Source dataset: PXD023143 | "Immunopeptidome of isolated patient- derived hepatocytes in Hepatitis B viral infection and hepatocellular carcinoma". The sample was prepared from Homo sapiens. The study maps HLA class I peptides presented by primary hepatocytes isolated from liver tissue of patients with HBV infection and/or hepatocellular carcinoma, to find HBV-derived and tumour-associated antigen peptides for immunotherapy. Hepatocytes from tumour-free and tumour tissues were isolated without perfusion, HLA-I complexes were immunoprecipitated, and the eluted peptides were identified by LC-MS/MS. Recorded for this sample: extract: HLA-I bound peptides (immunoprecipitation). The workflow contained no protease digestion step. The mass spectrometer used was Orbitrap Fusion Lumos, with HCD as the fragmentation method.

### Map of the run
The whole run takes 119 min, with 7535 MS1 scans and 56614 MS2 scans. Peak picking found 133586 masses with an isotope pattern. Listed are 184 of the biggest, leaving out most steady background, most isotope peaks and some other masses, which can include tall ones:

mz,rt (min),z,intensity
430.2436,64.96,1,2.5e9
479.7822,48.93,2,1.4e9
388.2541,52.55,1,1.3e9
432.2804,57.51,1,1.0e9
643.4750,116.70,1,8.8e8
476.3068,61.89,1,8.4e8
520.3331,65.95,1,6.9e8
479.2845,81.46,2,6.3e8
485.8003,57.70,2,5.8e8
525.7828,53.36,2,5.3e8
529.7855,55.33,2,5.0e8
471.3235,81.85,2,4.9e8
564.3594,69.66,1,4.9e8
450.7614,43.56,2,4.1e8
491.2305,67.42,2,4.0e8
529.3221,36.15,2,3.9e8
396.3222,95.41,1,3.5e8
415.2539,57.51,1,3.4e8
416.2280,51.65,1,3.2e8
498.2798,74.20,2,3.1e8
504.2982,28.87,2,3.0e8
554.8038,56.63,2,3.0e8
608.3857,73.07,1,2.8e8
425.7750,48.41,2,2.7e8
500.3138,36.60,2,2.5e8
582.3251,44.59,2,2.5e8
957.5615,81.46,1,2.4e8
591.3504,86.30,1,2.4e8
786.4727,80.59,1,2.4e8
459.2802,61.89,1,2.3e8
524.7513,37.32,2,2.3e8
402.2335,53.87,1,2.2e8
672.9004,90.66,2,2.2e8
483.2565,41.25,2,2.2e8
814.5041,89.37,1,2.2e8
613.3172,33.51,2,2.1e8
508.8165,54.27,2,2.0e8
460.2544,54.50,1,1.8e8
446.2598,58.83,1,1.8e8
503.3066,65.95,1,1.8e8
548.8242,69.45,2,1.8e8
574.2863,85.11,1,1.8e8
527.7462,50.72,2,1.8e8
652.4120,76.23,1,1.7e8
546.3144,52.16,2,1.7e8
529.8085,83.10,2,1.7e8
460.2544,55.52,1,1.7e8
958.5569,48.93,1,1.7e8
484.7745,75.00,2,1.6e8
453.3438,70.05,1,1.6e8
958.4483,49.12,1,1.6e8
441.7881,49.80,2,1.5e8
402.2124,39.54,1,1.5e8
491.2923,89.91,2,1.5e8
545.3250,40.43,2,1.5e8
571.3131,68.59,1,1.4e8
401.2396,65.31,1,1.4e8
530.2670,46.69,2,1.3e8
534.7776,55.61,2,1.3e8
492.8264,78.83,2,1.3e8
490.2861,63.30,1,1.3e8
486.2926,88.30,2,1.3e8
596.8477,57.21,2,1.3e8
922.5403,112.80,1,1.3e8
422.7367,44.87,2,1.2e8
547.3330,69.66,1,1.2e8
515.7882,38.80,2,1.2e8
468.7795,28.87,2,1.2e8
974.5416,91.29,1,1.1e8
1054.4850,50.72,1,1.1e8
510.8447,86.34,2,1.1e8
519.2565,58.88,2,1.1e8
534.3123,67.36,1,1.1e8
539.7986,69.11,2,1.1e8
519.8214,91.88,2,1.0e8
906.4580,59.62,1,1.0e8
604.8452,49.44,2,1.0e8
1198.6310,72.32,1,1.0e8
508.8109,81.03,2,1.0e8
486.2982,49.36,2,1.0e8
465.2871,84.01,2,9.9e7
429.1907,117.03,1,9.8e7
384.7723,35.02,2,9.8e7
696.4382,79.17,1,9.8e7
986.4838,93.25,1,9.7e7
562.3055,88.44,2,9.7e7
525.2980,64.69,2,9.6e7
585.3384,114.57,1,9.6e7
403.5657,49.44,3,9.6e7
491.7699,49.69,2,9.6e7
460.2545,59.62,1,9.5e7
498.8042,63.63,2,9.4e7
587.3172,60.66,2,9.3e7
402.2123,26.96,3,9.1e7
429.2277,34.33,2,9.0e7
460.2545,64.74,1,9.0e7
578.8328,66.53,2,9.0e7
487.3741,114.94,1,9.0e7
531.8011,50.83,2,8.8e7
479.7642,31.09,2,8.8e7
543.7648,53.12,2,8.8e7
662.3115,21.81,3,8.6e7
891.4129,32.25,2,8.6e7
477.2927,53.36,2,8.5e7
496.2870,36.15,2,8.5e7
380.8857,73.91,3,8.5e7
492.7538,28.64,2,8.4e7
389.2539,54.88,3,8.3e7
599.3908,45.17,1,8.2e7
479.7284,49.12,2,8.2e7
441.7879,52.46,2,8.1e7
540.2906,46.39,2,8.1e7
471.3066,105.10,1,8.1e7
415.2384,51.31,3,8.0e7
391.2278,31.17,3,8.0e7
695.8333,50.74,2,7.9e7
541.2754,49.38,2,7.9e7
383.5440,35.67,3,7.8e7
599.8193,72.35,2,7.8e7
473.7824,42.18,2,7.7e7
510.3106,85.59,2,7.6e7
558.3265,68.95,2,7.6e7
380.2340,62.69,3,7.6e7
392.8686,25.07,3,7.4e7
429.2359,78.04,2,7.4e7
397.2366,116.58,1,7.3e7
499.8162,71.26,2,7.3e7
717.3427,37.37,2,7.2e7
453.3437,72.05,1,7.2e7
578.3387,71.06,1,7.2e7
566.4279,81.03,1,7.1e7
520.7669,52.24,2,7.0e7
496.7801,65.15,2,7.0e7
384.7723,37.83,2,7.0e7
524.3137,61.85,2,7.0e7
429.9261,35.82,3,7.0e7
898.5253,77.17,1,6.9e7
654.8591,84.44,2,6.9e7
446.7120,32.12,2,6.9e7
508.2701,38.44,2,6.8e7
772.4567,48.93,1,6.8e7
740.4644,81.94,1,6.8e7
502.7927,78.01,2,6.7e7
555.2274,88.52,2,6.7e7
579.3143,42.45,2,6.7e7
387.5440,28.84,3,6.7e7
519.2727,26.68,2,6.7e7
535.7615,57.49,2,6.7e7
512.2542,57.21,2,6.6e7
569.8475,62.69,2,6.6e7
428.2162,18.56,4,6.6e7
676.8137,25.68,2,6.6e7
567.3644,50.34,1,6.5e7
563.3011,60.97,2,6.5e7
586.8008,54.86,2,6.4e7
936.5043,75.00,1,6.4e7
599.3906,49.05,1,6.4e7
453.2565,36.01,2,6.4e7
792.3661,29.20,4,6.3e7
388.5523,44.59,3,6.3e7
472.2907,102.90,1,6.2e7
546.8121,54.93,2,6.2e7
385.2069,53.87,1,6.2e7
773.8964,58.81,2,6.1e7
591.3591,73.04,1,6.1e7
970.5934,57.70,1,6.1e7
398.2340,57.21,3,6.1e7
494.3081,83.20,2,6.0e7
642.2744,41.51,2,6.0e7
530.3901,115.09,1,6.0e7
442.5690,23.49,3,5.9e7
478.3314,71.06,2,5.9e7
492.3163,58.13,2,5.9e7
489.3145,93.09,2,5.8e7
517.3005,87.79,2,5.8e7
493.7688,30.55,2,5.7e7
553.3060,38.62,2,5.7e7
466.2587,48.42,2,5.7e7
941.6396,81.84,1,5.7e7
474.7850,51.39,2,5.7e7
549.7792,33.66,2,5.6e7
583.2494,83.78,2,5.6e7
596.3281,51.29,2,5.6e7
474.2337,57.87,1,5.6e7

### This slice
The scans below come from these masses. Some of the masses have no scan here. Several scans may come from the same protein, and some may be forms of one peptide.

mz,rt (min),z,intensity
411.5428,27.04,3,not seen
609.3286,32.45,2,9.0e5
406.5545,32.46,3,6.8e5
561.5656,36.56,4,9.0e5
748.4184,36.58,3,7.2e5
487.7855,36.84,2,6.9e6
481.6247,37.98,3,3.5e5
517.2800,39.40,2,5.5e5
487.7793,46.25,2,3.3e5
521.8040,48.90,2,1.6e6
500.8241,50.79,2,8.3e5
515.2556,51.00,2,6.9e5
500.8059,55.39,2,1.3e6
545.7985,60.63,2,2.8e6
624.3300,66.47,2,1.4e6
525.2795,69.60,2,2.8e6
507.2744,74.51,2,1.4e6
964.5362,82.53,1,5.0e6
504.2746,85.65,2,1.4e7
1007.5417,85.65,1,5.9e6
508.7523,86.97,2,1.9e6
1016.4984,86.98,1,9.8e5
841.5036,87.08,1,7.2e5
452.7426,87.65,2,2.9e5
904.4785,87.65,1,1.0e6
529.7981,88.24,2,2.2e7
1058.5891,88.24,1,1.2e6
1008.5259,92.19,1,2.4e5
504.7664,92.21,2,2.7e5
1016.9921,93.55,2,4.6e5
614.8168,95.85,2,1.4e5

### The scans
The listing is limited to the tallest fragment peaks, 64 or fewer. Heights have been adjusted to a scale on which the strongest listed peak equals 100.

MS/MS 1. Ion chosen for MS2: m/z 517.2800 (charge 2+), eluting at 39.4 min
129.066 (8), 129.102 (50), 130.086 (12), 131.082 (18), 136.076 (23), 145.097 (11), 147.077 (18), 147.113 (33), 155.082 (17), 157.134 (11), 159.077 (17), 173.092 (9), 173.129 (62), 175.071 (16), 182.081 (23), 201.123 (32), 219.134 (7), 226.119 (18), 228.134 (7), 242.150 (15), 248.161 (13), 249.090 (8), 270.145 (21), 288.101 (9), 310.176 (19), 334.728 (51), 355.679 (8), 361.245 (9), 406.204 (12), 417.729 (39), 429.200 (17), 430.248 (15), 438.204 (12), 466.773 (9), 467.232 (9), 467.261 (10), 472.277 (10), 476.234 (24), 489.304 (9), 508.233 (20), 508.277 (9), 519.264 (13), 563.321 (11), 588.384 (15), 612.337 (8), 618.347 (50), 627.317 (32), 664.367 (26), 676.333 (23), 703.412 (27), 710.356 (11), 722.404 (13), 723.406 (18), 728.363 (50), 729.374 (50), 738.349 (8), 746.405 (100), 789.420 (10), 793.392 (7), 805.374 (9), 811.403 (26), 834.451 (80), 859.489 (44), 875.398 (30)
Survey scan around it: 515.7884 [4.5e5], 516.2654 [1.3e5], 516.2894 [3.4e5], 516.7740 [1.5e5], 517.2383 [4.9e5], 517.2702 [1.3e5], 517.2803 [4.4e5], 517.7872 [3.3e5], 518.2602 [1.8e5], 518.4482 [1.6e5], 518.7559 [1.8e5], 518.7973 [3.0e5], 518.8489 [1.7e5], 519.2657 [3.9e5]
Annotated peaks: y1+ at 147.113, y2+ at 248.161, y3+ at 361.245, y4+ at 489.304, y5+ at 618.347, y6+ at 746.405, y7+ at 859.489, y7++ at 430.248, b2+ at 175.071, y1-H2O+ at 129.102, y1-NH3+ at 130.086, y4-NH3+ at 472.277, y6-NH3+ at 729.374, b3-H2O+ at 270.145, a2+ at 147.077, p-H2O++ at 508.277
Shortlist:
- SSIQEQITK 99%
From: Nesprin-1 (SYNE1, Q8NF91)

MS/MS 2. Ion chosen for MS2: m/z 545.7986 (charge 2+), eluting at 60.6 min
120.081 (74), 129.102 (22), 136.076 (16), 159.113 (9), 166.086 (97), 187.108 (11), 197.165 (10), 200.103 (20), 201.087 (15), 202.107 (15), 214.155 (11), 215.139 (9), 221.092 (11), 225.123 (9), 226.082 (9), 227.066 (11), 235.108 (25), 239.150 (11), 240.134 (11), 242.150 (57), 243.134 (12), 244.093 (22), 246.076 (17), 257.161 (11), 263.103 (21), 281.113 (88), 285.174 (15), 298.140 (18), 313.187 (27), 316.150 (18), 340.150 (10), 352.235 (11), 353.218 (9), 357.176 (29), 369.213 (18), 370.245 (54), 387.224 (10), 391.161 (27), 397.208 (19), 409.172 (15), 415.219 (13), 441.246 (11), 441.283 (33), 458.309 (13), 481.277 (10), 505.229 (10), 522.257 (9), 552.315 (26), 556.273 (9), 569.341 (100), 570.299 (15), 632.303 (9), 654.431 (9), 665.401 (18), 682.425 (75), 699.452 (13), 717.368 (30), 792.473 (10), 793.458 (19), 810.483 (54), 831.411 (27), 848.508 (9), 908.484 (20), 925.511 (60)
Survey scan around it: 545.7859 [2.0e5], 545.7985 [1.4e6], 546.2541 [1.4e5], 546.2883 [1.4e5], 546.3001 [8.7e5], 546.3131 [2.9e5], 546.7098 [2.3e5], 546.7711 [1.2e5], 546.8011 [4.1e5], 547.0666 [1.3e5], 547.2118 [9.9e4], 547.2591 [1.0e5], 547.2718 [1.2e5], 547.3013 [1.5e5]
Annotated peaks: y1+ at 166.086, y2+ at 281.113, y3+ at 409.172, y4+ at 522.257, b2+ at 257.161, b3+ at 370.245, b4+ at 441.283, b5+ at 569.341, b5++ at 285.174, b6+ at 682.425, b7+ at 810.483, b8+ at 925.511, y2-H2O+ at 263.103, y3-H2O+ at 391.161, y4-NH3+ at 505.229, y5-H2O+ at 632.303, b2-H2O+ at 239.150, b2-NH3+ at 240.134, b3-H2O+ at 352.235, b3-NH3+ at 353.218, b5-NH3+ at 552.315, b6-NH3+ at 665.401, b7-H2O+ at 792.473, b7-NH3+ at 793.458, b8-NH3+ at 908.484, a6+ at 654.431, AQ internal at 200.103, QI-CO internal at 214.155, QI internal at 242.150, QD internal at 244.093, QIA internal at 313.187, LQD internal at 357.176, QIAQ internal at 441.246, Imm-F at 120.081
Shortlist:
- KQIAQLQDF 99%
From: Syntaxin-5 (STX5, Q13190)

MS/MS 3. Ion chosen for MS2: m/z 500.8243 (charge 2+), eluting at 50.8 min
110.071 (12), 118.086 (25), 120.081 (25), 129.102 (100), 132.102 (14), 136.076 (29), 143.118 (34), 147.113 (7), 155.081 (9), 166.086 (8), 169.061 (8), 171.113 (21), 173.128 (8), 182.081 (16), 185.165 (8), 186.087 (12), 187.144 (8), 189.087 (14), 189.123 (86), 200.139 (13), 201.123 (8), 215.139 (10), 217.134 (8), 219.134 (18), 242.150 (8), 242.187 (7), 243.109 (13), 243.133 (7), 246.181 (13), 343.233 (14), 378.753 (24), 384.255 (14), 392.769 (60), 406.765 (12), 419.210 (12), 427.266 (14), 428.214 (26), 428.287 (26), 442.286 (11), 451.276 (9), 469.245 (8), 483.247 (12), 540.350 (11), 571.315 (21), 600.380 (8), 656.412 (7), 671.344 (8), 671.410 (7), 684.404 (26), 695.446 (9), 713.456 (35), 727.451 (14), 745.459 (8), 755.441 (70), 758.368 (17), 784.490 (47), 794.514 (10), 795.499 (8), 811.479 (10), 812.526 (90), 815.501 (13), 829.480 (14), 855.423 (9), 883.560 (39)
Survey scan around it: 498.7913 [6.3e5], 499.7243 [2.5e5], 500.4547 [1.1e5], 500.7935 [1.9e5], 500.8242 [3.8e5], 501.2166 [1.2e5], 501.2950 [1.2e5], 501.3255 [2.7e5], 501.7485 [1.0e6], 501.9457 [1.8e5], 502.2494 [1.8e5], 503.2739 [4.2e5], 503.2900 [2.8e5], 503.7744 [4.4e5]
Annotated peaks: y1+ at 118.086, y2+ at 189.123, b2+ at 242.187, b6+ at 713.456, b7+ at 812.526, b7++ at 406.765, b8+ at 883.560, b8++ at 442.286, y2-H2O+ at 171.113, b6-H2O+ at 695.446, b7-H2O+ at 794.514, b7-NH3+ at 795.499
Shortlist:
- KLKETLVAV 99%
From: Nesprin-1 (SYNE1, Q8NF91)

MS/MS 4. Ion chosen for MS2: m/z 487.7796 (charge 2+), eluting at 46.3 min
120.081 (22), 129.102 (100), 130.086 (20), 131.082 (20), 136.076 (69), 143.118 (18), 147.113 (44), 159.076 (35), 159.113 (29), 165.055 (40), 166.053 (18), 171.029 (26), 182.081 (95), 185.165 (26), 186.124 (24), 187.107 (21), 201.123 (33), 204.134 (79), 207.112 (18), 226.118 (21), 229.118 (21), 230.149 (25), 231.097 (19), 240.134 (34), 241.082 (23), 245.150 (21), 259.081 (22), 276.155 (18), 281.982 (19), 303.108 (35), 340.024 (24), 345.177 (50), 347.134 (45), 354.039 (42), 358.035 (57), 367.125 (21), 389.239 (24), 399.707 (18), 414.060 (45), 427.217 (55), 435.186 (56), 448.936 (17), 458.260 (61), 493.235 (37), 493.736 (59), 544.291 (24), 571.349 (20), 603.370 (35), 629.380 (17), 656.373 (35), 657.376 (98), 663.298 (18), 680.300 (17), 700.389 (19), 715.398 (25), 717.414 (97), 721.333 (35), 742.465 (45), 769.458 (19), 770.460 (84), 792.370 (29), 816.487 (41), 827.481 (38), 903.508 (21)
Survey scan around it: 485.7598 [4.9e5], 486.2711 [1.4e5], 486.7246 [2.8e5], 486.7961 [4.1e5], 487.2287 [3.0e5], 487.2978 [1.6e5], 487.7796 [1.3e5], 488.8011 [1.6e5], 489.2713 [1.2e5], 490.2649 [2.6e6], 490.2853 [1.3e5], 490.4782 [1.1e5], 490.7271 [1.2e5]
Annotated peaks: y1+ at 147.113, y2+ at 276.155, y3+ at 389.239, y5+ at 603.370, y6+ at 717.414, y7+ at 816.487, y8+ at 903.508, b2+ at 159.076, y1-H2O+ at 129.102, y1-NH3+ at 130.086, y6-NH3+ at 700.389, b3-H2O+ at 240.134, a2+ at 131.082, a3+ at 230.149
Shortlist:
- ASVNTIIEK 99%
From: Nesprin-1 (SYNE1, Q8NF91)

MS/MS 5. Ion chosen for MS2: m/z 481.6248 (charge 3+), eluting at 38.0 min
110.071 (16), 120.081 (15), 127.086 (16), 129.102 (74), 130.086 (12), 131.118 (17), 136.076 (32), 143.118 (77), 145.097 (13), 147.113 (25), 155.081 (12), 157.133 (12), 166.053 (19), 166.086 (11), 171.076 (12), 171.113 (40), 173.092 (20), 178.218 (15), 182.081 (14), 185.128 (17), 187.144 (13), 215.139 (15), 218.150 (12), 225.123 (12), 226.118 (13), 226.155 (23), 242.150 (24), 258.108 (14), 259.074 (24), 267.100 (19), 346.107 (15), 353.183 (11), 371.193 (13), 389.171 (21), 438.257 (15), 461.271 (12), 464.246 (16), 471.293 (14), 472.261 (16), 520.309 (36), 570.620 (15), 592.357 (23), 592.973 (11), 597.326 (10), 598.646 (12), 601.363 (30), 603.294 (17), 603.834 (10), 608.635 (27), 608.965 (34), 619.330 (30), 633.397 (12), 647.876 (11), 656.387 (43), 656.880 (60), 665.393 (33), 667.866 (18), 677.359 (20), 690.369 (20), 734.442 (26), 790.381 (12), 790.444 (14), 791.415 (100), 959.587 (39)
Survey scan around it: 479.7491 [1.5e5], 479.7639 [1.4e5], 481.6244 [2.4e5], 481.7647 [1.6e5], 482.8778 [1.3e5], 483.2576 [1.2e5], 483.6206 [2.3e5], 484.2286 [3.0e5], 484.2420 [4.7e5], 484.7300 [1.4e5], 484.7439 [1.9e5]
Annotated peaks: y1+ at 147.113, y5+ at 520.309, y6+ at 633.397, y7+ at 734.442, y9+ at 959.587, y11++ at 601.363, y12++ at 665.393, b2+ at 242.150, b3+ at 371.193, y1-H2O+ at 129.102, y1-NH3+ at 130.086, y9-H2O++ at 471.293, y11-H2O++ at 592.357, y12-H2O++ at 656.387, y12-NH3++ at 656.880, b2-NH3+ at 225.123, b3-H2O+ at 353.183
Shortlist:
- IQELPKTISGKTK 99%
From: Acyl-coenzyme A synthetase ACSM3, mitochondrial (ACSM3, Q53FZ2)

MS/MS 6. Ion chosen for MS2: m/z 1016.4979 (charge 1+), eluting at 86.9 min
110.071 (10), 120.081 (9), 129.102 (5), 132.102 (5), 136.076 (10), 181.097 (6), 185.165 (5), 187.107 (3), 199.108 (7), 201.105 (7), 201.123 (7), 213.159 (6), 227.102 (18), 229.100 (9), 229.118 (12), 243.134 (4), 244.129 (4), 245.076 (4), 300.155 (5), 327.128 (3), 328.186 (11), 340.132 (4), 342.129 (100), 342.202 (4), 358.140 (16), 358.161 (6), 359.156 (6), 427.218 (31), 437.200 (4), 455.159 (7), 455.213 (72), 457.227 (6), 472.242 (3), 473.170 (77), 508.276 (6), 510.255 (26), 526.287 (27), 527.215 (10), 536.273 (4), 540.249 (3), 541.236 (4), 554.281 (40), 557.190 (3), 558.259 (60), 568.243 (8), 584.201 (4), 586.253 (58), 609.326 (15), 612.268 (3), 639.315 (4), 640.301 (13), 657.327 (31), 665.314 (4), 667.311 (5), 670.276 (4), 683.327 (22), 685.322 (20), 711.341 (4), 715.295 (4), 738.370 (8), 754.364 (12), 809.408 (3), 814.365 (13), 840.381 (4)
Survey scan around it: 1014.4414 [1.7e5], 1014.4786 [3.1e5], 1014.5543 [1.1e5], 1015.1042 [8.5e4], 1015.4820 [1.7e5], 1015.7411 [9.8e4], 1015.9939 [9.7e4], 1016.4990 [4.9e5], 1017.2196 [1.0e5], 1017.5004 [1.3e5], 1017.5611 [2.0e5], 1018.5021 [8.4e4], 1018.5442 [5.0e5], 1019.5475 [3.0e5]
Annotated peaks: y1+ at 132.102, b2+ at 229.100, b3+ at 358.140, b4+ at 473.170, b5+ at 586.253, b6+ at 685.322, b7+ at 814.365, b4-H2O+ at 455.159, b5-H2O+ at 568.243, b6-H2O+ at 667.311, a2+ at 201.105, a5+ at 558.259, a6+ at 657.327, VEA internal at 300.155, DLV internal at 328.186, PED internal at 342.129, LVE internal at 342.202, EDL internal at 358.161, PEDL internal at 455.213, EDLV internal at 457.227, PEDLV internal at 554.281, PEDLVE internal at 683.327
Shortlist:
- MPEDLVEAL 99%
From: Peroxisomal multifunctional enzyme type 2 (HSD17B4, P51659)

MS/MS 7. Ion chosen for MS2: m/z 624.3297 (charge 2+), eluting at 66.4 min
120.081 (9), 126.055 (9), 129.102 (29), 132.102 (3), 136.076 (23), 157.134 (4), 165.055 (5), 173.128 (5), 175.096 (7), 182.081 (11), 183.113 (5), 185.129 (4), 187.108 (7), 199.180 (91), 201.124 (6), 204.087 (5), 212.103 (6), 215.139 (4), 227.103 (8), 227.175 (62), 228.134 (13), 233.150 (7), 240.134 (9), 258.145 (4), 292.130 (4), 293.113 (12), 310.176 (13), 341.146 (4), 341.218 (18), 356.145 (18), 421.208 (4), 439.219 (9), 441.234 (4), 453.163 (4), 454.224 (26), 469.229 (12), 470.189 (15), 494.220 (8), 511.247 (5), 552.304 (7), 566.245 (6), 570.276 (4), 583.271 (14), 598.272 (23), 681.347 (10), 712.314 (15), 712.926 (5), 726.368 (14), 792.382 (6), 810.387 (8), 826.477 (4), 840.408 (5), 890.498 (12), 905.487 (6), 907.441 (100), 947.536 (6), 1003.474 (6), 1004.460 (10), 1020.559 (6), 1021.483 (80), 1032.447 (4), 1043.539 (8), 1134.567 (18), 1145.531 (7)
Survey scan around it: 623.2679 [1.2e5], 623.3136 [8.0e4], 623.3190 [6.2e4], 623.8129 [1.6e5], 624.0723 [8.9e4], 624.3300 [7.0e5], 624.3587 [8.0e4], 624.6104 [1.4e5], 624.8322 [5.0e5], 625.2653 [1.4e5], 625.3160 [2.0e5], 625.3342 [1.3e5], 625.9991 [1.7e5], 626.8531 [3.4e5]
Annotated peaks: y1+ at 182.081, y2+ at 310.176, y3+ at 439.219, y4+ at 552.304, y5+ at 681.347, y6+ at 810.387, y7+ at 907.441, y7++ at 454.224, y8+ at 1021.483, y8++ at 511.247, y9+ at 1134.567, b2+ at 227.175, b3+ at 341.218, y3-H2O+ at 421.208, y6-H2O+ at 792.382, y8-H2O+ at 1003.474, y8-NH3+ at 1004.460, a2+ at 199.180, NP internal at 212.103, PE internal at 227.103, LN internal at 228.134, EK-H2O internal at 240.134, EK internal at 258.145, NPE internal at 341.146, PEE internal at 356.145, PEEI internal at 469.229, NPEE internal at 470.189, PEEIE internal at 598.272, PEEIEK internal at 726.368, Imm-Y at 136.076
Shortlist:
- ILNPEEIEKY 99%
From: Proteasome subunit alpha type-7 (PSMA7, O14818)

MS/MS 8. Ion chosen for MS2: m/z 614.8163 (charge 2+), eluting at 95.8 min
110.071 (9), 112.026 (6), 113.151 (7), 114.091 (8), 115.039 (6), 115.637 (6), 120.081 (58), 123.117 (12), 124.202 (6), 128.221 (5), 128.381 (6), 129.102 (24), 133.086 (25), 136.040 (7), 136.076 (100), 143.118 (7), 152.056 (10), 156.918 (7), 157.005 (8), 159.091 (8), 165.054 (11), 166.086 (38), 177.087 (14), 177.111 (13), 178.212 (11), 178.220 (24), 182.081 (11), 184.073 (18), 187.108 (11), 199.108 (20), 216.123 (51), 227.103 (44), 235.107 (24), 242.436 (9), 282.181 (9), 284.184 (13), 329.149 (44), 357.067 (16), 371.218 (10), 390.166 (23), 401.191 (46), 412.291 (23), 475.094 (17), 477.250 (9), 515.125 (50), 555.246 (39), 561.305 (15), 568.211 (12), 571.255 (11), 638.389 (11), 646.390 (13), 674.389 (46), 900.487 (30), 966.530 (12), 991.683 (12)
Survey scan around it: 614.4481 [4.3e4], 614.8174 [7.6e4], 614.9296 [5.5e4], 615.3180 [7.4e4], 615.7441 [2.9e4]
Annotated peaks: y1+ at 166.086, y2+ at 329.149, y4+ at 555.246, y8+ at 966.530, b5+ at 561.305, b6+ at 674.389, b8+ at 900.487, a2+ at 235.107, a6+ at 646.390, PEY internal at 390.166, KLGI internal at 412.291, Imm-F at 120.081, Imm-Y at 136.076
Shortlist:
- DFKLGIPEYF 99%
From: Acyl-coenzyme A synthetase ACSM3, mitochondrial (ACSM3, Q53FZ2)

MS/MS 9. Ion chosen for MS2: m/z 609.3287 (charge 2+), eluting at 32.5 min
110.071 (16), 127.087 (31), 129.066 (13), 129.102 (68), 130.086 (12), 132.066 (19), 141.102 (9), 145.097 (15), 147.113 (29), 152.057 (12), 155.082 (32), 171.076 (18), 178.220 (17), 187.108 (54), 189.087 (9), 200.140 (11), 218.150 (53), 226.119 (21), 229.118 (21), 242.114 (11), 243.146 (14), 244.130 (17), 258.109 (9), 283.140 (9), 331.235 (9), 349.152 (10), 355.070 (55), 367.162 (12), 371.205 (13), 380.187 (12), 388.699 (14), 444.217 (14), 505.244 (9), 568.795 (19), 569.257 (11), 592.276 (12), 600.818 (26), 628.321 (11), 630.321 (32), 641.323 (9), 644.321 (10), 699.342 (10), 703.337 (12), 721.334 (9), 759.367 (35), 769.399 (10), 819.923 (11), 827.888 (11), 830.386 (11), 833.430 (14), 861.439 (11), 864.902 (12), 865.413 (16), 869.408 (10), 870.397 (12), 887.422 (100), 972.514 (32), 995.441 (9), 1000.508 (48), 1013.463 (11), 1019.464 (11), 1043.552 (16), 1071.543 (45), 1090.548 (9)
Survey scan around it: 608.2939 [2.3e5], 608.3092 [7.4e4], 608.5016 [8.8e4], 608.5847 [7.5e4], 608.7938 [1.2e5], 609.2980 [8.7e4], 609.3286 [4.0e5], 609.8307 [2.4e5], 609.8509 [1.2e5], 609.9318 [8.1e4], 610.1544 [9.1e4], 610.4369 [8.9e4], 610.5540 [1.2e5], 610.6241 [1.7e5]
Annotated peaks: y1+ at 147.113, y2+ at 218.150, y3+ at 331.235, y8+ at 861.439, b6+ at 630.321, b7+ at 759.367, b7++ at 380.187, b8+ at 887.422, b8++ at 444.217, b9+ at 1000.508, b10+ at 1071.543, y1-H2O+ at 129.102, y1-NH3+ at 130.086, y2-H2O+ at 200.140, y10-H2O+ at 1043.552, b8-H2O+ at 869.408, b8-NH3+ at 870.397, a9+ at 972.514, p-NH3++ at 600.818
Shortlist:
- RSLGSEEQIAK 99%
From: Peroxisomal acyl-coenzyme A oxidase 2 (ACOX2, Q99424)

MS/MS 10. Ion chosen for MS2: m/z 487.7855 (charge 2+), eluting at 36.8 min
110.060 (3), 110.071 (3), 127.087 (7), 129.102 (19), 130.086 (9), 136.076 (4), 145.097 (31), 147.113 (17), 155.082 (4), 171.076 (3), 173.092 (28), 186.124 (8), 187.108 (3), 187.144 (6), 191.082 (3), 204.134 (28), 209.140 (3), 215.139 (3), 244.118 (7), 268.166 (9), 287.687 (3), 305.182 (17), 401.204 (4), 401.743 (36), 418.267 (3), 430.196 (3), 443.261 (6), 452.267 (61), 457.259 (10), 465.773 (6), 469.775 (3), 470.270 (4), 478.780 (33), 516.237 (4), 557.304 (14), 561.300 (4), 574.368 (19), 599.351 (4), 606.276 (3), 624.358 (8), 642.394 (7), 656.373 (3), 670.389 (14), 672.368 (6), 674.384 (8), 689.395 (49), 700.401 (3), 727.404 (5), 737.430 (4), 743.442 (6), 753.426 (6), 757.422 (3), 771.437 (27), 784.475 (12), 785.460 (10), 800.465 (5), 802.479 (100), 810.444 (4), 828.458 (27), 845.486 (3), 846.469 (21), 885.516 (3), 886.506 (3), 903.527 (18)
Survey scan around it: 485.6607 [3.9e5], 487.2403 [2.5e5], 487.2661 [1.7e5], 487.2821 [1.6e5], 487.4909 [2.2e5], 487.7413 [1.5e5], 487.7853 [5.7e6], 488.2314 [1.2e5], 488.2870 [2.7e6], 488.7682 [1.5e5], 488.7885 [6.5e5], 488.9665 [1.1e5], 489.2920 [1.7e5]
Annotated peaks: y1+ at 147.113, y2+ at 204.134, y3+ at 305.182, y4+ at 418.267, y5+ at 574.368, y5++ at 287.687, y6+ at 689.395, y7+ at 802.479, y7++ at 401.743, y8+ at 903.527, y8++ at 452.267, b2+ at 173.092, b4+ at 401.204, b5+ at 557.304, b6+ at 670.389, b7+ at 771.437, b8+ at 828.458, y1-H2O+ at 129.102, y1-NH3+ at 130.086, y2-H2O+ at 186.124, y2-NH3+ at 187.108, y6-NH3+ at 672.368, y7-H2O+ at 784.475, y7-NH3+ at 785.460, y8-H2O+ at 885.516, y8-NH3+ at 886.506, y8-H2O++ at 443.261, b2-H2O+ at 155.082, b3-H2O+ at 268.166, b7-H2O+ at 753.426, b8-H2O+ at 810.444, a2+ at 145.097, a6+ at 642.394, a7+ at 743.442, a8+ at 800.465, p-H2O++ at 478.780, TL-CO internal at 187.144, TL internal at 215.139
Shortlist:
- ATLDRITGK 99%
From: Alpha-1-acid glycoprotein 1 (ORM1, P02763) (or a close relative)

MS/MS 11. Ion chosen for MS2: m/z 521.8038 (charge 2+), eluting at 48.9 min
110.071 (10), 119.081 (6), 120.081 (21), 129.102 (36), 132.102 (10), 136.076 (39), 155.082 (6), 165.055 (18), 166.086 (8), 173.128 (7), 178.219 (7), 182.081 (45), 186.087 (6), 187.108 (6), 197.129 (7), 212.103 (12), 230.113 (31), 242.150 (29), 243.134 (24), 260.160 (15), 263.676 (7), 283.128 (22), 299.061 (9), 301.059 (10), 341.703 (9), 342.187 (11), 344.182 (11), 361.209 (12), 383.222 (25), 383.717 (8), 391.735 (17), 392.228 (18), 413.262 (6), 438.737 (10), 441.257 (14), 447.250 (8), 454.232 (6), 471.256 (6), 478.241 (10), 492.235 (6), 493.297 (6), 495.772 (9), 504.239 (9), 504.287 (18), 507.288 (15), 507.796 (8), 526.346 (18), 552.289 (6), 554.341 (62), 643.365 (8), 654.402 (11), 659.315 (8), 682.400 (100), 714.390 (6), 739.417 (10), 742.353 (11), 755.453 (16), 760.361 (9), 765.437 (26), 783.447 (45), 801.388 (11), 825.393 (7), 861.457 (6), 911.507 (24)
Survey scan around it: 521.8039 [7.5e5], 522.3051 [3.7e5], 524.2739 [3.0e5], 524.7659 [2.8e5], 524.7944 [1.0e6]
Annotated peaks: y1+ at 132.102, y2+ at 260.160, y3+ at 361.209, y8++ at 493.297, b2+ at 186.087, b3+ at 342.187, b4+ at 441.257, b5+ at 554.341, b6+ at 682.400, b6++ at 341.703, b7+ at 783.447, b7++ at 392.228, b8+ at 911.507, y2-H2O+ at 242.150, y2-NH3+ at 243.134, y3-NH3+ at 344.182, y4-H2O+ at 471.256, b7-H2O+ at 765.437, b7-H2O++ at 383.222, b7-NH3++ at 383.717, b8-H2O++ at 447.250, a4+ at 413.262, a5+ at 526.346, a6+ at 654.402, a7+ at 755.453, QT-H2O internal at 212.103, QT internal at 230.113
Shortlist:
- GQRVIQTQL 99%
From: Nesprin-1 (SYNE1, Q8NF91)

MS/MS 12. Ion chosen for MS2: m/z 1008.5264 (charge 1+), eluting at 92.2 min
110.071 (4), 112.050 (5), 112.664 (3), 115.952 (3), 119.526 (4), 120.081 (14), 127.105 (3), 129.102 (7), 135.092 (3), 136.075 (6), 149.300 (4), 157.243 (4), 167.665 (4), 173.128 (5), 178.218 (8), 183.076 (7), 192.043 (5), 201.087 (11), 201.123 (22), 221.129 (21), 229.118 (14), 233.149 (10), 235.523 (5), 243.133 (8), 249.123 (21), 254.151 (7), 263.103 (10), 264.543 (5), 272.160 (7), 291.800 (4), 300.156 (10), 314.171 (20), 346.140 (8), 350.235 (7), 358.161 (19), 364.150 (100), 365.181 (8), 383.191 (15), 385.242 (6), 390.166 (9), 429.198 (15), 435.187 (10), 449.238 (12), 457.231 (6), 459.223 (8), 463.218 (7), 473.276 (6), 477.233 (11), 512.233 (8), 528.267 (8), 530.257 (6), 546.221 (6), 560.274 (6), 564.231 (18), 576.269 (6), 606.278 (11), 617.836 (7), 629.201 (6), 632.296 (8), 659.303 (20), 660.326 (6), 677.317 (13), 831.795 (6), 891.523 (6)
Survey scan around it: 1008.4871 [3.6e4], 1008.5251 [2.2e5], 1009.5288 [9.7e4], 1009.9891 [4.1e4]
Annotated peaks: y2+ at 233.149, b2+ at 249.123, b3+ at 364.150, b4+ at 477.233, b5+ at 606.278, b6+ at 677.317, y4-H2O+ at 385.242, b4-H2O+ at 459.223, b6-H2O+ at 659.303, a2+ at 221.129, a4+ at 449.238, AVT-H2O internal at 254.151, AVT internal at 272.160, EAV internal at 300.156, IEA internal at 314.171, DIE internal at 358.161, DIEA internal at 429.198, Imm-F at 120.081
Shortlist:
- TFDIEAVTL 98%
From: Cytokine receptor-like factor 3 (CRLF3, Q8IUI8)

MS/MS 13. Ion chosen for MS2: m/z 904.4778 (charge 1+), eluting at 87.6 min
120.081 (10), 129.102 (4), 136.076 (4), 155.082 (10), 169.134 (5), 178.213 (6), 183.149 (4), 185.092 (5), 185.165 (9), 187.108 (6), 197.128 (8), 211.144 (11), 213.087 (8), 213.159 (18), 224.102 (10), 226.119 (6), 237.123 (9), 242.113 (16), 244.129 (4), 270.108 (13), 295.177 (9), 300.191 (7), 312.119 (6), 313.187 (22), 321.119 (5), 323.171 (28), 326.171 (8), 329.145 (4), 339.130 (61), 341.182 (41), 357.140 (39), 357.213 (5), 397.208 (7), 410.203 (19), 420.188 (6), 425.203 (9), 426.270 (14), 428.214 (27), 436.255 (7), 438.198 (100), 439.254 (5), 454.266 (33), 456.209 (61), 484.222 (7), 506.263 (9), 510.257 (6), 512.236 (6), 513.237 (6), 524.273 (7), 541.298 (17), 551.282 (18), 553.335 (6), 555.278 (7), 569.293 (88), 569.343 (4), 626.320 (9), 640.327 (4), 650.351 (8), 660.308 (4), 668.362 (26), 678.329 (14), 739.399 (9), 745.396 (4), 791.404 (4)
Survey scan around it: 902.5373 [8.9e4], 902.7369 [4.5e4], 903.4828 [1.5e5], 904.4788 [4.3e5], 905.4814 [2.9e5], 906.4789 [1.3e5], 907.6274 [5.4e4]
Annotated peaks: y2+ at 237.123, b2+ at 213.087, b3+ at 270.108, b4+ at 357.140, b5+ at 456.209, b6+ at 569.293, b7+ at 668.362, b8+ at 739.399, b4-H2O+ at 339.130, b5-H2O+ at 438.198, b6-H2O+ at 551.282, b7-H2O+ at 650.351, a2+ at 185.092, a3+ at 242.113, a4+ at 329.145, a5+ at 428.214, a6+ at 541.298, PG internal at 155.082, VI-CO internal at 185.165, SV internal at 187.108, VI internal at 213.159, GSV-H2O internal at 226.119, GSV internal at 244.129, SVI internal at 300.191, PGSV internal at 341.182, GSVI internal at 357.213, PGSVI internal at 454.266, PGSVIV internal at 553.335, Imm-F at 120.081
Shortlist:
- DPGSVIVAF 99%
From: Lysine-specific demethylase 5C (KDM5C, P41229) (or a close relative)

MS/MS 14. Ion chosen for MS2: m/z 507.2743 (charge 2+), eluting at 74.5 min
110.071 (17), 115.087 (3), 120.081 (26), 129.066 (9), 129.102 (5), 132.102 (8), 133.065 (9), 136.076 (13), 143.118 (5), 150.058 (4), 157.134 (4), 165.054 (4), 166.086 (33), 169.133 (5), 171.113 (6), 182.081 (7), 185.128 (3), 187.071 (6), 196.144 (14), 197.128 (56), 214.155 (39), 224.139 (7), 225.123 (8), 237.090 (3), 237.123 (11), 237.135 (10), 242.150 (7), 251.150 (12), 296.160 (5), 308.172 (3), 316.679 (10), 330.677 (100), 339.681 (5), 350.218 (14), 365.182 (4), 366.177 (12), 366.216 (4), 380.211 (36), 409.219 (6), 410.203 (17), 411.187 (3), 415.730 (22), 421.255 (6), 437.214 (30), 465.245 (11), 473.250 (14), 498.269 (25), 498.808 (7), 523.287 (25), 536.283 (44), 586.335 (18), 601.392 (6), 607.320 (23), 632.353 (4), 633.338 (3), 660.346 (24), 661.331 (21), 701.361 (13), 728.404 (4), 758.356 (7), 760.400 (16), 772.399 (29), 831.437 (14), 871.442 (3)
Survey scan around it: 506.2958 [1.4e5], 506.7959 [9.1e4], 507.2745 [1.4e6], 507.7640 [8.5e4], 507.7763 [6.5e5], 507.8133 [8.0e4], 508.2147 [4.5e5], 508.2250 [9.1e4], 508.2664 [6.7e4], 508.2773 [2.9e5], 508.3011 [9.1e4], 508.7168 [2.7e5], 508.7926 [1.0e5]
Annotated peaks: y1+ at 166.086, y2+ at 237.123, y4+ at 473.250, y5+ at 586.335, y6+ at 701.361, y7+ at 772.399, b2+ at 242.150, b6++ at 339.681, b2-H2O+ at 224.139, b2-NH3+ at 225.123, b3-NH3+ at 296.160, b4-H2O+ at 410.203, b4-NH3+ at 411.187, b5-H2O+ at 523.287, b6-H2O+ at 660.346, b6-NH3+ at 661.331, b6-H2O++ at 330.677, b7-NH3+ at 760.400, b7-H2O++ at 380.211, b8-NH3+ at 831.437, b8-H2O++ at 415.730, a2+ at 214.155, p-H2O++ at 498.269, VA-CO internal at 143.118, IA-CO internal at 157.134, VA internal at 171.113, IA internal at 185.128, AD internal at 187.071, HV internal at 237.135, IH internal at 251.150, HVA internal at 308.172, IHV internal at 350.218, DIH internal at 366.177, IHVA internal at 421.255, ADIH internal at 437.214, DIHV internal at 465.245, Imm-H at 110.071, Imm-F at 120.081
Shortlist:
- QIADIHVAF 99%
From: Nesprin-1 (SYNE1, Q8NF91)

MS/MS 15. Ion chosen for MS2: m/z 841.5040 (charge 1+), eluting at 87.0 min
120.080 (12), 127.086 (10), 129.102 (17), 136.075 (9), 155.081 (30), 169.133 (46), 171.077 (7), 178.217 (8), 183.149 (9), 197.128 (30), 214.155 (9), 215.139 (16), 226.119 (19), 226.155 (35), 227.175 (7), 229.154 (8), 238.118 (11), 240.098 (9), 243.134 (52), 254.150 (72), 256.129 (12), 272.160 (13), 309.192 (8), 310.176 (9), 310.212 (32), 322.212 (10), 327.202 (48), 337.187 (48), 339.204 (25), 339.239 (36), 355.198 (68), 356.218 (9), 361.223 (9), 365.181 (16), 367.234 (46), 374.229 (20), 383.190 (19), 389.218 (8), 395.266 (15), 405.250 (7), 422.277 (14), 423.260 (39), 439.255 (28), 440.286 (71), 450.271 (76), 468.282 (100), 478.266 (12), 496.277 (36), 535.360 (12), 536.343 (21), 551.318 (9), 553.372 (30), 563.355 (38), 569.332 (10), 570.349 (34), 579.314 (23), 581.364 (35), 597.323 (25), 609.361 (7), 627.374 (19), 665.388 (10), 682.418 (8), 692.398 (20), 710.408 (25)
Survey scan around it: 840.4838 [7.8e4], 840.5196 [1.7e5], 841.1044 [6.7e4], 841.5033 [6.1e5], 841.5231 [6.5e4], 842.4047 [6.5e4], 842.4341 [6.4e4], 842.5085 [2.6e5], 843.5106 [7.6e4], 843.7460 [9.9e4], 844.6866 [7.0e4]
Annotated peaks: y3+ at 374.229, y5+ at 570.349, y6+ at 627.374, b2+ at 215.139, b3+ at 272.160, b5+ at 468.282, b6+ at 581.364, b7+ at 710.408, y2-H2O+ at 243.134, y3-H2O+ at 356.218, y6-H2O+ at 609.361, b5-H2O+ at 450.271, b6-H2O+ at 563.355, b7-H2O+ at 692.398, a5+ at 440.286, a6+ at 553.372, a7+ at 682.418, TGP-H2O internal at 238.118, GPV internal at 254.150, TGP internal at 256.129, PVL internal at 310.212, TGPV internal at 355.198, GPVL internal at 367.234, PVLE internal at 439.255
Shortlist:
- LTGPVLEL 99%
From: Lysine-specific demethylase 5C (KDM5C, P41229) (or a close relative)

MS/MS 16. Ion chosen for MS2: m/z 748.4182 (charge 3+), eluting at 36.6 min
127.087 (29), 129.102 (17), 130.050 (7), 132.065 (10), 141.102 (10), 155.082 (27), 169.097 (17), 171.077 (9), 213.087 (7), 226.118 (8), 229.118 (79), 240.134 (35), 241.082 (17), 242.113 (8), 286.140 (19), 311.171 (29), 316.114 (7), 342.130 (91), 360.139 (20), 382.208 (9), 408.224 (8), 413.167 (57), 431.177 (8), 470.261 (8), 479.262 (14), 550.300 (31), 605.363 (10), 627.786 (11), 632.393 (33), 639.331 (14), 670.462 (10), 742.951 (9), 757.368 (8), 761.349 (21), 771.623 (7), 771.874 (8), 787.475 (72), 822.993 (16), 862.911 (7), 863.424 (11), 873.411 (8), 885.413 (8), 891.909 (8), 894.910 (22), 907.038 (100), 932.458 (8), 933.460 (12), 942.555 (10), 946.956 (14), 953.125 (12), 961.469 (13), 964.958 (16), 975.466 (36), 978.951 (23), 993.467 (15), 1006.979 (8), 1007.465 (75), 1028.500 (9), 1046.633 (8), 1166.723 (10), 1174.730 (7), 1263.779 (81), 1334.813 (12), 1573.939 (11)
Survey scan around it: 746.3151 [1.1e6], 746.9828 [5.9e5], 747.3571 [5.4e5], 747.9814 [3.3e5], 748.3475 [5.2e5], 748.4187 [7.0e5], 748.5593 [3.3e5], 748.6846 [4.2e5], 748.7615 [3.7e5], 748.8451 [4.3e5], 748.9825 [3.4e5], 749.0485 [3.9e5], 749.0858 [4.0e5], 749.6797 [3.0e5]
Annotated peaks: y6+ at 670.462, y11+ at 1166.723, y12+ at 1263.779, y12++ at 632.393, y13+ at 1334.813, y16+ at 1573.939, y16++ at 787.475, y17++ at 822.993, y19++ at 907.038, y20++ at 942.555, b1+ at 130.050, b3+ at 360.139, b4+ at 431.177, b2-H2O+ at 241.082, b3-H2O+ at 342.130, b4-H2O+ at 413.167, AP-CO internal at 141.102, AP internal at 169.097, APA internal at 240.134, APAA internal at 311.171, PAAPA internal at 408.224, PAAPAA internal at 479.262
Shortlist:
- [+42.0106]-SETAPAAPAAAPPAEKAPVKKKA 90%
From: Histone H1.2 (H1-2, P16403)

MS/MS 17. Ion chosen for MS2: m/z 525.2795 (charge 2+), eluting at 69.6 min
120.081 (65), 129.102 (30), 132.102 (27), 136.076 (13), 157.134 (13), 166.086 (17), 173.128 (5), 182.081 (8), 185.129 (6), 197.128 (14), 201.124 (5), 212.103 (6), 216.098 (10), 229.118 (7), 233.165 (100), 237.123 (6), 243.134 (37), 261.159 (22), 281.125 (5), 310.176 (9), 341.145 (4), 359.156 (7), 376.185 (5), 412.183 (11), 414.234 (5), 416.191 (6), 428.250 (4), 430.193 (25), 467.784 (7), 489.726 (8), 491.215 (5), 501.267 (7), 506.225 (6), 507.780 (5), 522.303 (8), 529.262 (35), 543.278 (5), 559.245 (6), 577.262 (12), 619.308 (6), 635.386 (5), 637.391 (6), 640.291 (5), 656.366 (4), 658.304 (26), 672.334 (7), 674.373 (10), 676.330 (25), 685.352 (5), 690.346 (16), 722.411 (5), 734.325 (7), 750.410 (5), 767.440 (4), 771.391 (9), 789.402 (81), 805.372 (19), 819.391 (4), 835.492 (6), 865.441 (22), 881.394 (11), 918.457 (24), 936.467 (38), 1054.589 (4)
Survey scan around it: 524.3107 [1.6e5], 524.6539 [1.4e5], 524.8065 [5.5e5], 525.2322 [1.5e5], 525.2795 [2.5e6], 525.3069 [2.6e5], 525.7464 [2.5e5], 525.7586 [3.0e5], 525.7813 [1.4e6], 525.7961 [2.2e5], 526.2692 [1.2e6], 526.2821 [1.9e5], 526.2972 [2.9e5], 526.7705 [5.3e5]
Annotated peaks: y1+ at 132.102, y6+ at 674.373, y8+ at 936.467, b2+ at 261.159, b3+ at 376.185, b4+ at 491.215, b5+ at 619.308, b6+ at 690.346, b8+ at 918.457, y2-H2O+ at 243.134, y6-H2O+ at 656.366, b6-H2O+ at 672.334, a2+ at 233.165, VE-CO internal at 201.124, VE internal at 229.118, DDK internal at 359.156, DKAV internal at 414.234, KAVE internal at 428.250, DDKA internal at 430.193, FDDK internal at 506.225, Imm-F at 120.081
Shortlist:
- LFDDKAVEI 99%
From: Syntaxin-5 (STX5, Q13190)

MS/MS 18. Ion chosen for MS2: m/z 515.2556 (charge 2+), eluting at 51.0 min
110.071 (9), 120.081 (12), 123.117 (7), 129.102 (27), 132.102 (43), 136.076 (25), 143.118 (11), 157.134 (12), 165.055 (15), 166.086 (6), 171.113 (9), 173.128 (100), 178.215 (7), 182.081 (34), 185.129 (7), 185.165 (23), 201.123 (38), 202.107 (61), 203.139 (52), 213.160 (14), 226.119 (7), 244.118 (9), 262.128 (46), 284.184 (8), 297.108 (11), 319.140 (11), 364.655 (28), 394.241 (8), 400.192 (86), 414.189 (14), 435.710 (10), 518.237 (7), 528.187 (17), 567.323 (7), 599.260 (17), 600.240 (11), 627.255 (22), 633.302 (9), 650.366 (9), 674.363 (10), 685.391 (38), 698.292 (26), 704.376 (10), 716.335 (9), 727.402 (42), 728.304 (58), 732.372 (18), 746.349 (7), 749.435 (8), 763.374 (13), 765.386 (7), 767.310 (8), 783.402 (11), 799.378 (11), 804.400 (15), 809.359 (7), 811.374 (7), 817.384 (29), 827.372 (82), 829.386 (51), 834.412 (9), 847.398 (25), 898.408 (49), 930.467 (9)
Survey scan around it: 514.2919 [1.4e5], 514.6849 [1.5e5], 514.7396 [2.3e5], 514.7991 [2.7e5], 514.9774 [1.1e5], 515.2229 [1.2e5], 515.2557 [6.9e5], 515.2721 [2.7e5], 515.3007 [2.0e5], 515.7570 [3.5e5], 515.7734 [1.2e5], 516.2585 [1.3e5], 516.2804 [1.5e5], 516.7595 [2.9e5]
Annotated peaks: y1+ at 132.102, y2+ at 203.139, y5+ at 567.323, y7+ at 829.386, b2+ at 201.123, b5+ at 600.240, b6+ at 728.304, b6++ at 364.655, b7+ at 827.372, b7++ at 414.189, b8+ at 898.408, y2-H2O+ at 185.129, y7-CH4SO+ at 765.386, y7-H2O+ at 811.374, b7-CH4SO+ at 763.374, b7-H2O+ at 809.359, b8-CH4SO+ at 834.412, a2+ at 173.128, a7+ at 799.378, M[+15.9949]DHQ internal at 528.187, Imm-H at 110.071
Shortlist:
- SIM[+15.9949]DHQVAL 99%
From: Nesprin-1 (SYNE1, Q8NF91)
Probably mixed in: VLAEVAQHY (2+, m/z 515.27): y1+ at 182.081, b2+ at 213.160, y2+ at 319.140, y4+ at 518.237, y6+ at 746.349, y7+ at 817.384, y8+ at 930.467

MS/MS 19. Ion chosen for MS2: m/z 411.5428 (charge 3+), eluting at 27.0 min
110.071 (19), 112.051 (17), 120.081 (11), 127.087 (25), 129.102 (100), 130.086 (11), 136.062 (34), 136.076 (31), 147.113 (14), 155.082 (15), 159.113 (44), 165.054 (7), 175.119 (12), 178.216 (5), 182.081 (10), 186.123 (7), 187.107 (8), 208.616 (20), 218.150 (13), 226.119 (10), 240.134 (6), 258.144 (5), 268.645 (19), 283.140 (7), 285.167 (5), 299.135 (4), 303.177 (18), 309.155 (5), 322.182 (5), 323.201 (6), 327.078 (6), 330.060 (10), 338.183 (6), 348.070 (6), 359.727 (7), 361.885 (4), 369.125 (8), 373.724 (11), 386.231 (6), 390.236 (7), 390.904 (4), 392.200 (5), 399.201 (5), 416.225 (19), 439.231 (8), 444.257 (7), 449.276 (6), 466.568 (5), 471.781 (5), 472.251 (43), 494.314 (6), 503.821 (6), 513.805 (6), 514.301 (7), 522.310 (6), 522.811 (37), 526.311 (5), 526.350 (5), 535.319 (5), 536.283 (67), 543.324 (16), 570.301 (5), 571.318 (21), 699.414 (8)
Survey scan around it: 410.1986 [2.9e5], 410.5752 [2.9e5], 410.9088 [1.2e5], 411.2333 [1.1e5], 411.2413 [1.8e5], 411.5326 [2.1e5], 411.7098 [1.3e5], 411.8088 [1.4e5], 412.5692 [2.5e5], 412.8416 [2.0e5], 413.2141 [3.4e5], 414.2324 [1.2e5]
Annotated peaks: none made
Shortlist: no reliable match

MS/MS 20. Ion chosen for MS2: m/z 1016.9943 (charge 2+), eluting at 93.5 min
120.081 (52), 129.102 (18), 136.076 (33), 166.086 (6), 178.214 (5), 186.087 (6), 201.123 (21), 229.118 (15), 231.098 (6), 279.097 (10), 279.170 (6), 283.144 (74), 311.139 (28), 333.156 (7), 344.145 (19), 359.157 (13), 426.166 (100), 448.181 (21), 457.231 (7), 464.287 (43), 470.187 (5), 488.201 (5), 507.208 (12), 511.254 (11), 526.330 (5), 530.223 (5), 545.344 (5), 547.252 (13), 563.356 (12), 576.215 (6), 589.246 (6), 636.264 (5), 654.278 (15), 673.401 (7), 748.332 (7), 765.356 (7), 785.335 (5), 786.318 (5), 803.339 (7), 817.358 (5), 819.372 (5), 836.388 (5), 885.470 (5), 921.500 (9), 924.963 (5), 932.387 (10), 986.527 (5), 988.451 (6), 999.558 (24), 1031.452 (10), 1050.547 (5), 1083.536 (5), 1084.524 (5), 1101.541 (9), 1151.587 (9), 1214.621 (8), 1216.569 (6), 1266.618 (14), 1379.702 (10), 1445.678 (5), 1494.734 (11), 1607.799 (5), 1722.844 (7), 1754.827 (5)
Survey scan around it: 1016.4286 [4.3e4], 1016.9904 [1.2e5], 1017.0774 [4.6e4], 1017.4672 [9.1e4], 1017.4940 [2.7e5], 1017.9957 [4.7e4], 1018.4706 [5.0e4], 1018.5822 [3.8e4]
Annotated peaks: y1+ at 166.086, y2+ at 279.170, y4+ at 464.287, y5+ at 563.356, y8+ at 921.500, y9+ at 1050.547, y10+ at 1151.587, y11+ at 1266.618, y12+ at 1379.702, y13+ at 1494.734, y15+ at 1722.844, b2+ at 311.139, b3+ at 426.166, b5+ at 654.278, b15+ at 1754.827, b5-H2O+ at 636.264, a2+ at 283.144, DI-CO internal at 201.123, DI internal at 229.118, TE internal at 231.098, YD internal at 279.097, DID internal at 344.145, TEQ internal at 359.157, DIDL internal at 457.231, ETEQ internal at 488.201, YDID internal at 507.208, Imm-F at 120.081, Imm-Y at 136.076
Shortlist:
- FYDIDLDTETEQVKGLF 99%
From: Monofunctional C1-tetrahydrofolate synthase, mitochondrial (MTHFD1L, Q6UB35)

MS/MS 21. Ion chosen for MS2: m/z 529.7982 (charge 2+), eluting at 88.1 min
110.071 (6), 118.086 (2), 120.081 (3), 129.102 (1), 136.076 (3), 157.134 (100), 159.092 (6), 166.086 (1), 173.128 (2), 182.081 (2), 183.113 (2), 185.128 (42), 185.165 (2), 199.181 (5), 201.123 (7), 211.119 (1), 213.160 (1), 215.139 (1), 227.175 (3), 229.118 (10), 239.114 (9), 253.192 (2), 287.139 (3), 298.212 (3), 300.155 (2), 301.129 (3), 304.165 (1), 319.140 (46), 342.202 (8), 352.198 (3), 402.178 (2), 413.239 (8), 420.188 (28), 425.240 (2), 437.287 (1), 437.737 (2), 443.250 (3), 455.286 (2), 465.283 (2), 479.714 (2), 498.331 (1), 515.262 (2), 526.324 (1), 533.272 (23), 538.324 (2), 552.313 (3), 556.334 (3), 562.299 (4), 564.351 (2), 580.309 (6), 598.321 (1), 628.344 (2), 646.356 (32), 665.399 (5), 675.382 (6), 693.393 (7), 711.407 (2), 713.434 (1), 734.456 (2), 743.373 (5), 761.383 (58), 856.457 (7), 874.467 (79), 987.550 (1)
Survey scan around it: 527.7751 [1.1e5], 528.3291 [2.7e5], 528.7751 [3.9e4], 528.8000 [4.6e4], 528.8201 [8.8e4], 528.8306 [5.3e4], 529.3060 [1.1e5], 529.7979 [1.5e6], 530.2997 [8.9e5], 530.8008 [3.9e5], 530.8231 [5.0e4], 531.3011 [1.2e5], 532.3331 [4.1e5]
Annotated peaks: y1+ at 182.081, y2+ at 319.140, y3+ at 420.188, y4+ at 533.272, y5+ at 646.356, y6+ at 761.383, y7+ at 874.467, y7++ at 437.737, y8+ at 987.550, b2+ at 185.128, b3+ at 298.212, b4+ at 413.239, b5+ at 526.324, y2-H2O+ at 301.129, y3-H2O+ at 402.178, y4-H2O+ at 515.262, y5-H2O+ at 628.344, y6-H2O+ at 743.373, y7-H2O+ at 856.457, a2+ at 157.134, a5+ at 498.331, II-CO internal at 199.181, ID-CO internal at 201.123, TH-CO internal at 211.119, LT internal at 215.139, II internal at 227.175, ID internal at 229.118, TH internal at 239.114, IID internal at 342.202, LTH internal at 352.198, DILT internal at 443.250, IIDI internal at 455.286, ILTH internal at 465.283, Imm-H at 110.071, Imm-Y at 136.076
Shortlist:
- AIIDILTHY 99%
From: Phosphatidylinositol 5-phosphate 4-kinase type-2 alpha (PIP4K2A, P48426)

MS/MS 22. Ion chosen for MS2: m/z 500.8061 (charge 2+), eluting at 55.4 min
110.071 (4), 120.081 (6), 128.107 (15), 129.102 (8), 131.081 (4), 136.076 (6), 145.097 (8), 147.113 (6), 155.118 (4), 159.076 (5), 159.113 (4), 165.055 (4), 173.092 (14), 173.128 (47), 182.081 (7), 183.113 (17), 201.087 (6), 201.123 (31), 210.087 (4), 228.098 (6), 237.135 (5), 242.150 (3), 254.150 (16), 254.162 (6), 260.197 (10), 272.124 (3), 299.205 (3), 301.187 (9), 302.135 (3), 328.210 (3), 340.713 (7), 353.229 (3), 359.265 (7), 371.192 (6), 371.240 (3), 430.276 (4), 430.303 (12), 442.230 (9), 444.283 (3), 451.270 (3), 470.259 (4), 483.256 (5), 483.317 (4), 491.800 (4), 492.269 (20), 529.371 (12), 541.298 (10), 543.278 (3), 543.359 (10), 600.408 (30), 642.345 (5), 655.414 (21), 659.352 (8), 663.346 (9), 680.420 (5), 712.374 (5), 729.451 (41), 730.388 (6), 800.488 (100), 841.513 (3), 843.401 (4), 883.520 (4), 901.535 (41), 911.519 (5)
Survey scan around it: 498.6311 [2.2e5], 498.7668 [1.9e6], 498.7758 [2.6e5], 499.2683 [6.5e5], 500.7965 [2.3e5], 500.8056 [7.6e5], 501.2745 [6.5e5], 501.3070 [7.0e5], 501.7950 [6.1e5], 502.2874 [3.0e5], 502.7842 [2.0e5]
Annotated peaks: y1+ at 147.113, y2+ at 260.197, y3+ at 359.265, y4+ at 430.303, y5+ at 529.371, y6+ at 600.408, y7+ at 729.451, y8+ at 800.488, y9+ at 901.535, y9++ at 451.270, b2+ at 201.123, b7+ at 642.345, y1-H2O+ at 129.102, y9-H2O+ at 883.520, b2-H2O+ at 183.113, b3-H2O+ at 254.150, a2+ at 173.128, p-H2O++ at 491.800, TA-CO internal at 145.097, TA internal at 173.092, AE internal at 201.087, AVA internal at 242.150, AEA internal at 272.124, TAE internal at 302.135, AEAV internal at 371.192
Shortlist:
- VTAEAVAVLK 99%
From: Microtubule-associated protein 2 (MAP2, P11137)

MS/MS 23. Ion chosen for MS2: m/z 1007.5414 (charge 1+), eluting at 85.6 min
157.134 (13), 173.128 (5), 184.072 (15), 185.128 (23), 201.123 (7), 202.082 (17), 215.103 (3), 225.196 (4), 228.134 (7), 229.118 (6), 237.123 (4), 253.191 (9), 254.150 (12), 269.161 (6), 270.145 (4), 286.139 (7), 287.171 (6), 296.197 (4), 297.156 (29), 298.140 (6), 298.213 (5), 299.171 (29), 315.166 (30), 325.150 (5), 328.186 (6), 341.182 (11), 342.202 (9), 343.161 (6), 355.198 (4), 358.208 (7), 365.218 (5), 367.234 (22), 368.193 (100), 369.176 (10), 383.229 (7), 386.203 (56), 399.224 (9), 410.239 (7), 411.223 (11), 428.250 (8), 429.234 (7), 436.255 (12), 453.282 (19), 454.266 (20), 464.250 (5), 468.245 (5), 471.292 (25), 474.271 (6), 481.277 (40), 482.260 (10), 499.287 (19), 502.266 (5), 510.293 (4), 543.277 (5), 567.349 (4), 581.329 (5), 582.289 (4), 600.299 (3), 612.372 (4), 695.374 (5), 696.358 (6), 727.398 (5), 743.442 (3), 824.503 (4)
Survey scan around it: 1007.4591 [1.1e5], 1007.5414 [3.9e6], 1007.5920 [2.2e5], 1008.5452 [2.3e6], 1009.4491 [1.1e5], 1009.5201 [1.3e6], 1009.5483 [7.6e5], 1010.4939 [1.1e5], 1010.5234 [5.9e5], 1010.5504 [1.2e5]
Annotated peaks: b2+ at 185.128, b3+ at 299.171, b4+ at 386.203, b5+ at 499.287, b6+ at 612.372, b7+ at 727.398, b4-H2O+ at 368.193, b4-NH3+ at 369.176, b5-H2O+ at 481.277, b5-NH3+ at 482.260, a2+ at 157.134, a4+ at 358.208, a5+ at 471.292, SI-CO internal at 173.128, NS-H2O internal at 184.072, SI internal at 201.123, NS internal at 202.082, DV internal at 215.103, LN internal at 228.134, ID internal at 229.118, LNS-H2O internal at 297.156, LNS internal at 315.166, IDV internal at 328.186, IID internal at 342.202, LNSI internal at 428.250, SIID internal at 429.234
Shortlist:
- ALNSIIDVY 99%
From: Protein S100-A8 (S100A8, P05109)

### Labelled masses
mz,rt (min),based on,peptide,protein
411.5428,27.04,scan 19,not assigned,-
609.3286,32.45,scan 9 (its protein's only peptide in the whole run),RSLGSEEQIAK,ACOX2 (rests on one peptide)
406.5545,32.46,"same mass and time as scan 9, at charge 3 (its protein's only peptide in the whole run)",RSLGSEEQIAK,ACOX2 (rests on one peptide)
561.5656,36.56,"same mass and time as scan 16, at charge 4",[+42.0106]-SETAPAAPAAAPPAEKAPVKKKA,H1-2
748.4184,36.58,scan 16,[+42.0106]-SETAPAAPAAAPPAEKAPVKKKA,H1-2
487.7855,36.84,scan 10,ATLDRITGK,ORM1 (or a close relative)
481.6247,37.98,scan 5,IQELPKTISGKTK,ACSM3
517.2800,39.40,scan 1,SSIQEQITK,SYNE1
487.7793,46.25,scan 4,ASVNTIIEK,SYNE1
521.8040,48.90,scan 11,GQRVIQTQL,SYNE1
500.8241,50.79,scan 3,KLKETLVAV,SYNE1
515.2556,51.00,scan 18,SIM[+15.9949]DHQVAL,SYNE1
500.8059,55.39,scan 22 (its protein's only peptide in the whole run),VTAEAVAVLK,MAP2 (rests on one peptide)
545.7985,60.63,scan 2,KQIAQLQDF,STX5
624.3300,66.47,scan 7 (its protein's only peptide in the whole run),ILNPEEIEKY,PSMA7 (rests on one peptide)
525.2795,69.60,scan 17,LFDDKAVEI,STX5
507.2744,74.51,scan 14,QIADIHVAF,SYNE1
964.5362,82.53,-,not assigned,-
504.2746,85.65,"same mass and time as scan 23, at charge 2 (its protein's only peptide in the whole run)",ALNSIIDVY,S100A8 (rests on one peptide)
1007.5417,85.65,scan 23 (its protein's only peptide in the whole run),ALNSIIDVY,S100A8 (rests on one peptide)
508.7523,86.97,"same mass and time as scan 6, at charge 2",MPEDLVEAL,HSD17B4
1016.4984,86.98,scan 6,MPEDLVEAL,HSD17B4
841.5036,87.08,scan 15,LTGPVLEL,KDM5C (or a close relative)
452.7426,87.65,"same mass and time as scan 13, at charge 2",DPGSVIVAF,KDM5C (or a close relative)
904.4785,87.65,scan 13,DPGSVIVAF,KDM5C (or a close relative)
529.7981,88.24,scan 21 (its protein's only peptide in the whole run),AIIDILTHY,PIP4K2A (rests on one peptide)
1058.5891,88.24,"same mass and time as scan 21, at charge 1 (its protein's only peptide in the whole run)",AIIDILTHY,PIP4K2A (rests on one peptide)
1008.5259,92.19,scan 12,TFDIEAVTL,CRLF3
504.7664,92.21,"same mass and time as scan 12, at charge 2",TFDIEAVTL,CRLF3
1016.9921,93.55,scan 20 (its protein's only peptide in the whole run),FYDIDLDTETEQVKGLF,MTHFD1L (rests on one peptide)
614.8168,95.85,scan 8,DFKLGIPEYF,ACSM3

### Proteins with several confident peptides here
- Scans 1, 3, 4, 11, 14 and 18: 6 peptides of Nesprin-1 (SYNE1, Q8NF91). These scans cover residues 900-908, 1795-1803, 2483-2491, 2699-2707, 4187-4195 and 7879-7887 of its 8797 residues.
- Scans 2 and 17: 2 peptides of Syntaxin-5 (STX5, Q13190). These scans cover residues 124-132 and 148-156 of its 355 residues.
- Scans 5 and 8: 2 peptides of Acyl-coenzyme A synthetase ACSM3, mitochondrial (ACSM3, Q53FZ2). These scans cover residues 49-58 and 562-574 of its 586 residues.
- Scans 13 and 15: 2 peptides of Lysine-specific demethylase 5C (KDM5C, P41229). These scans cover residues 1142-1150 and 1384-1391 of its 1560 residues. Each could also come from a close relative.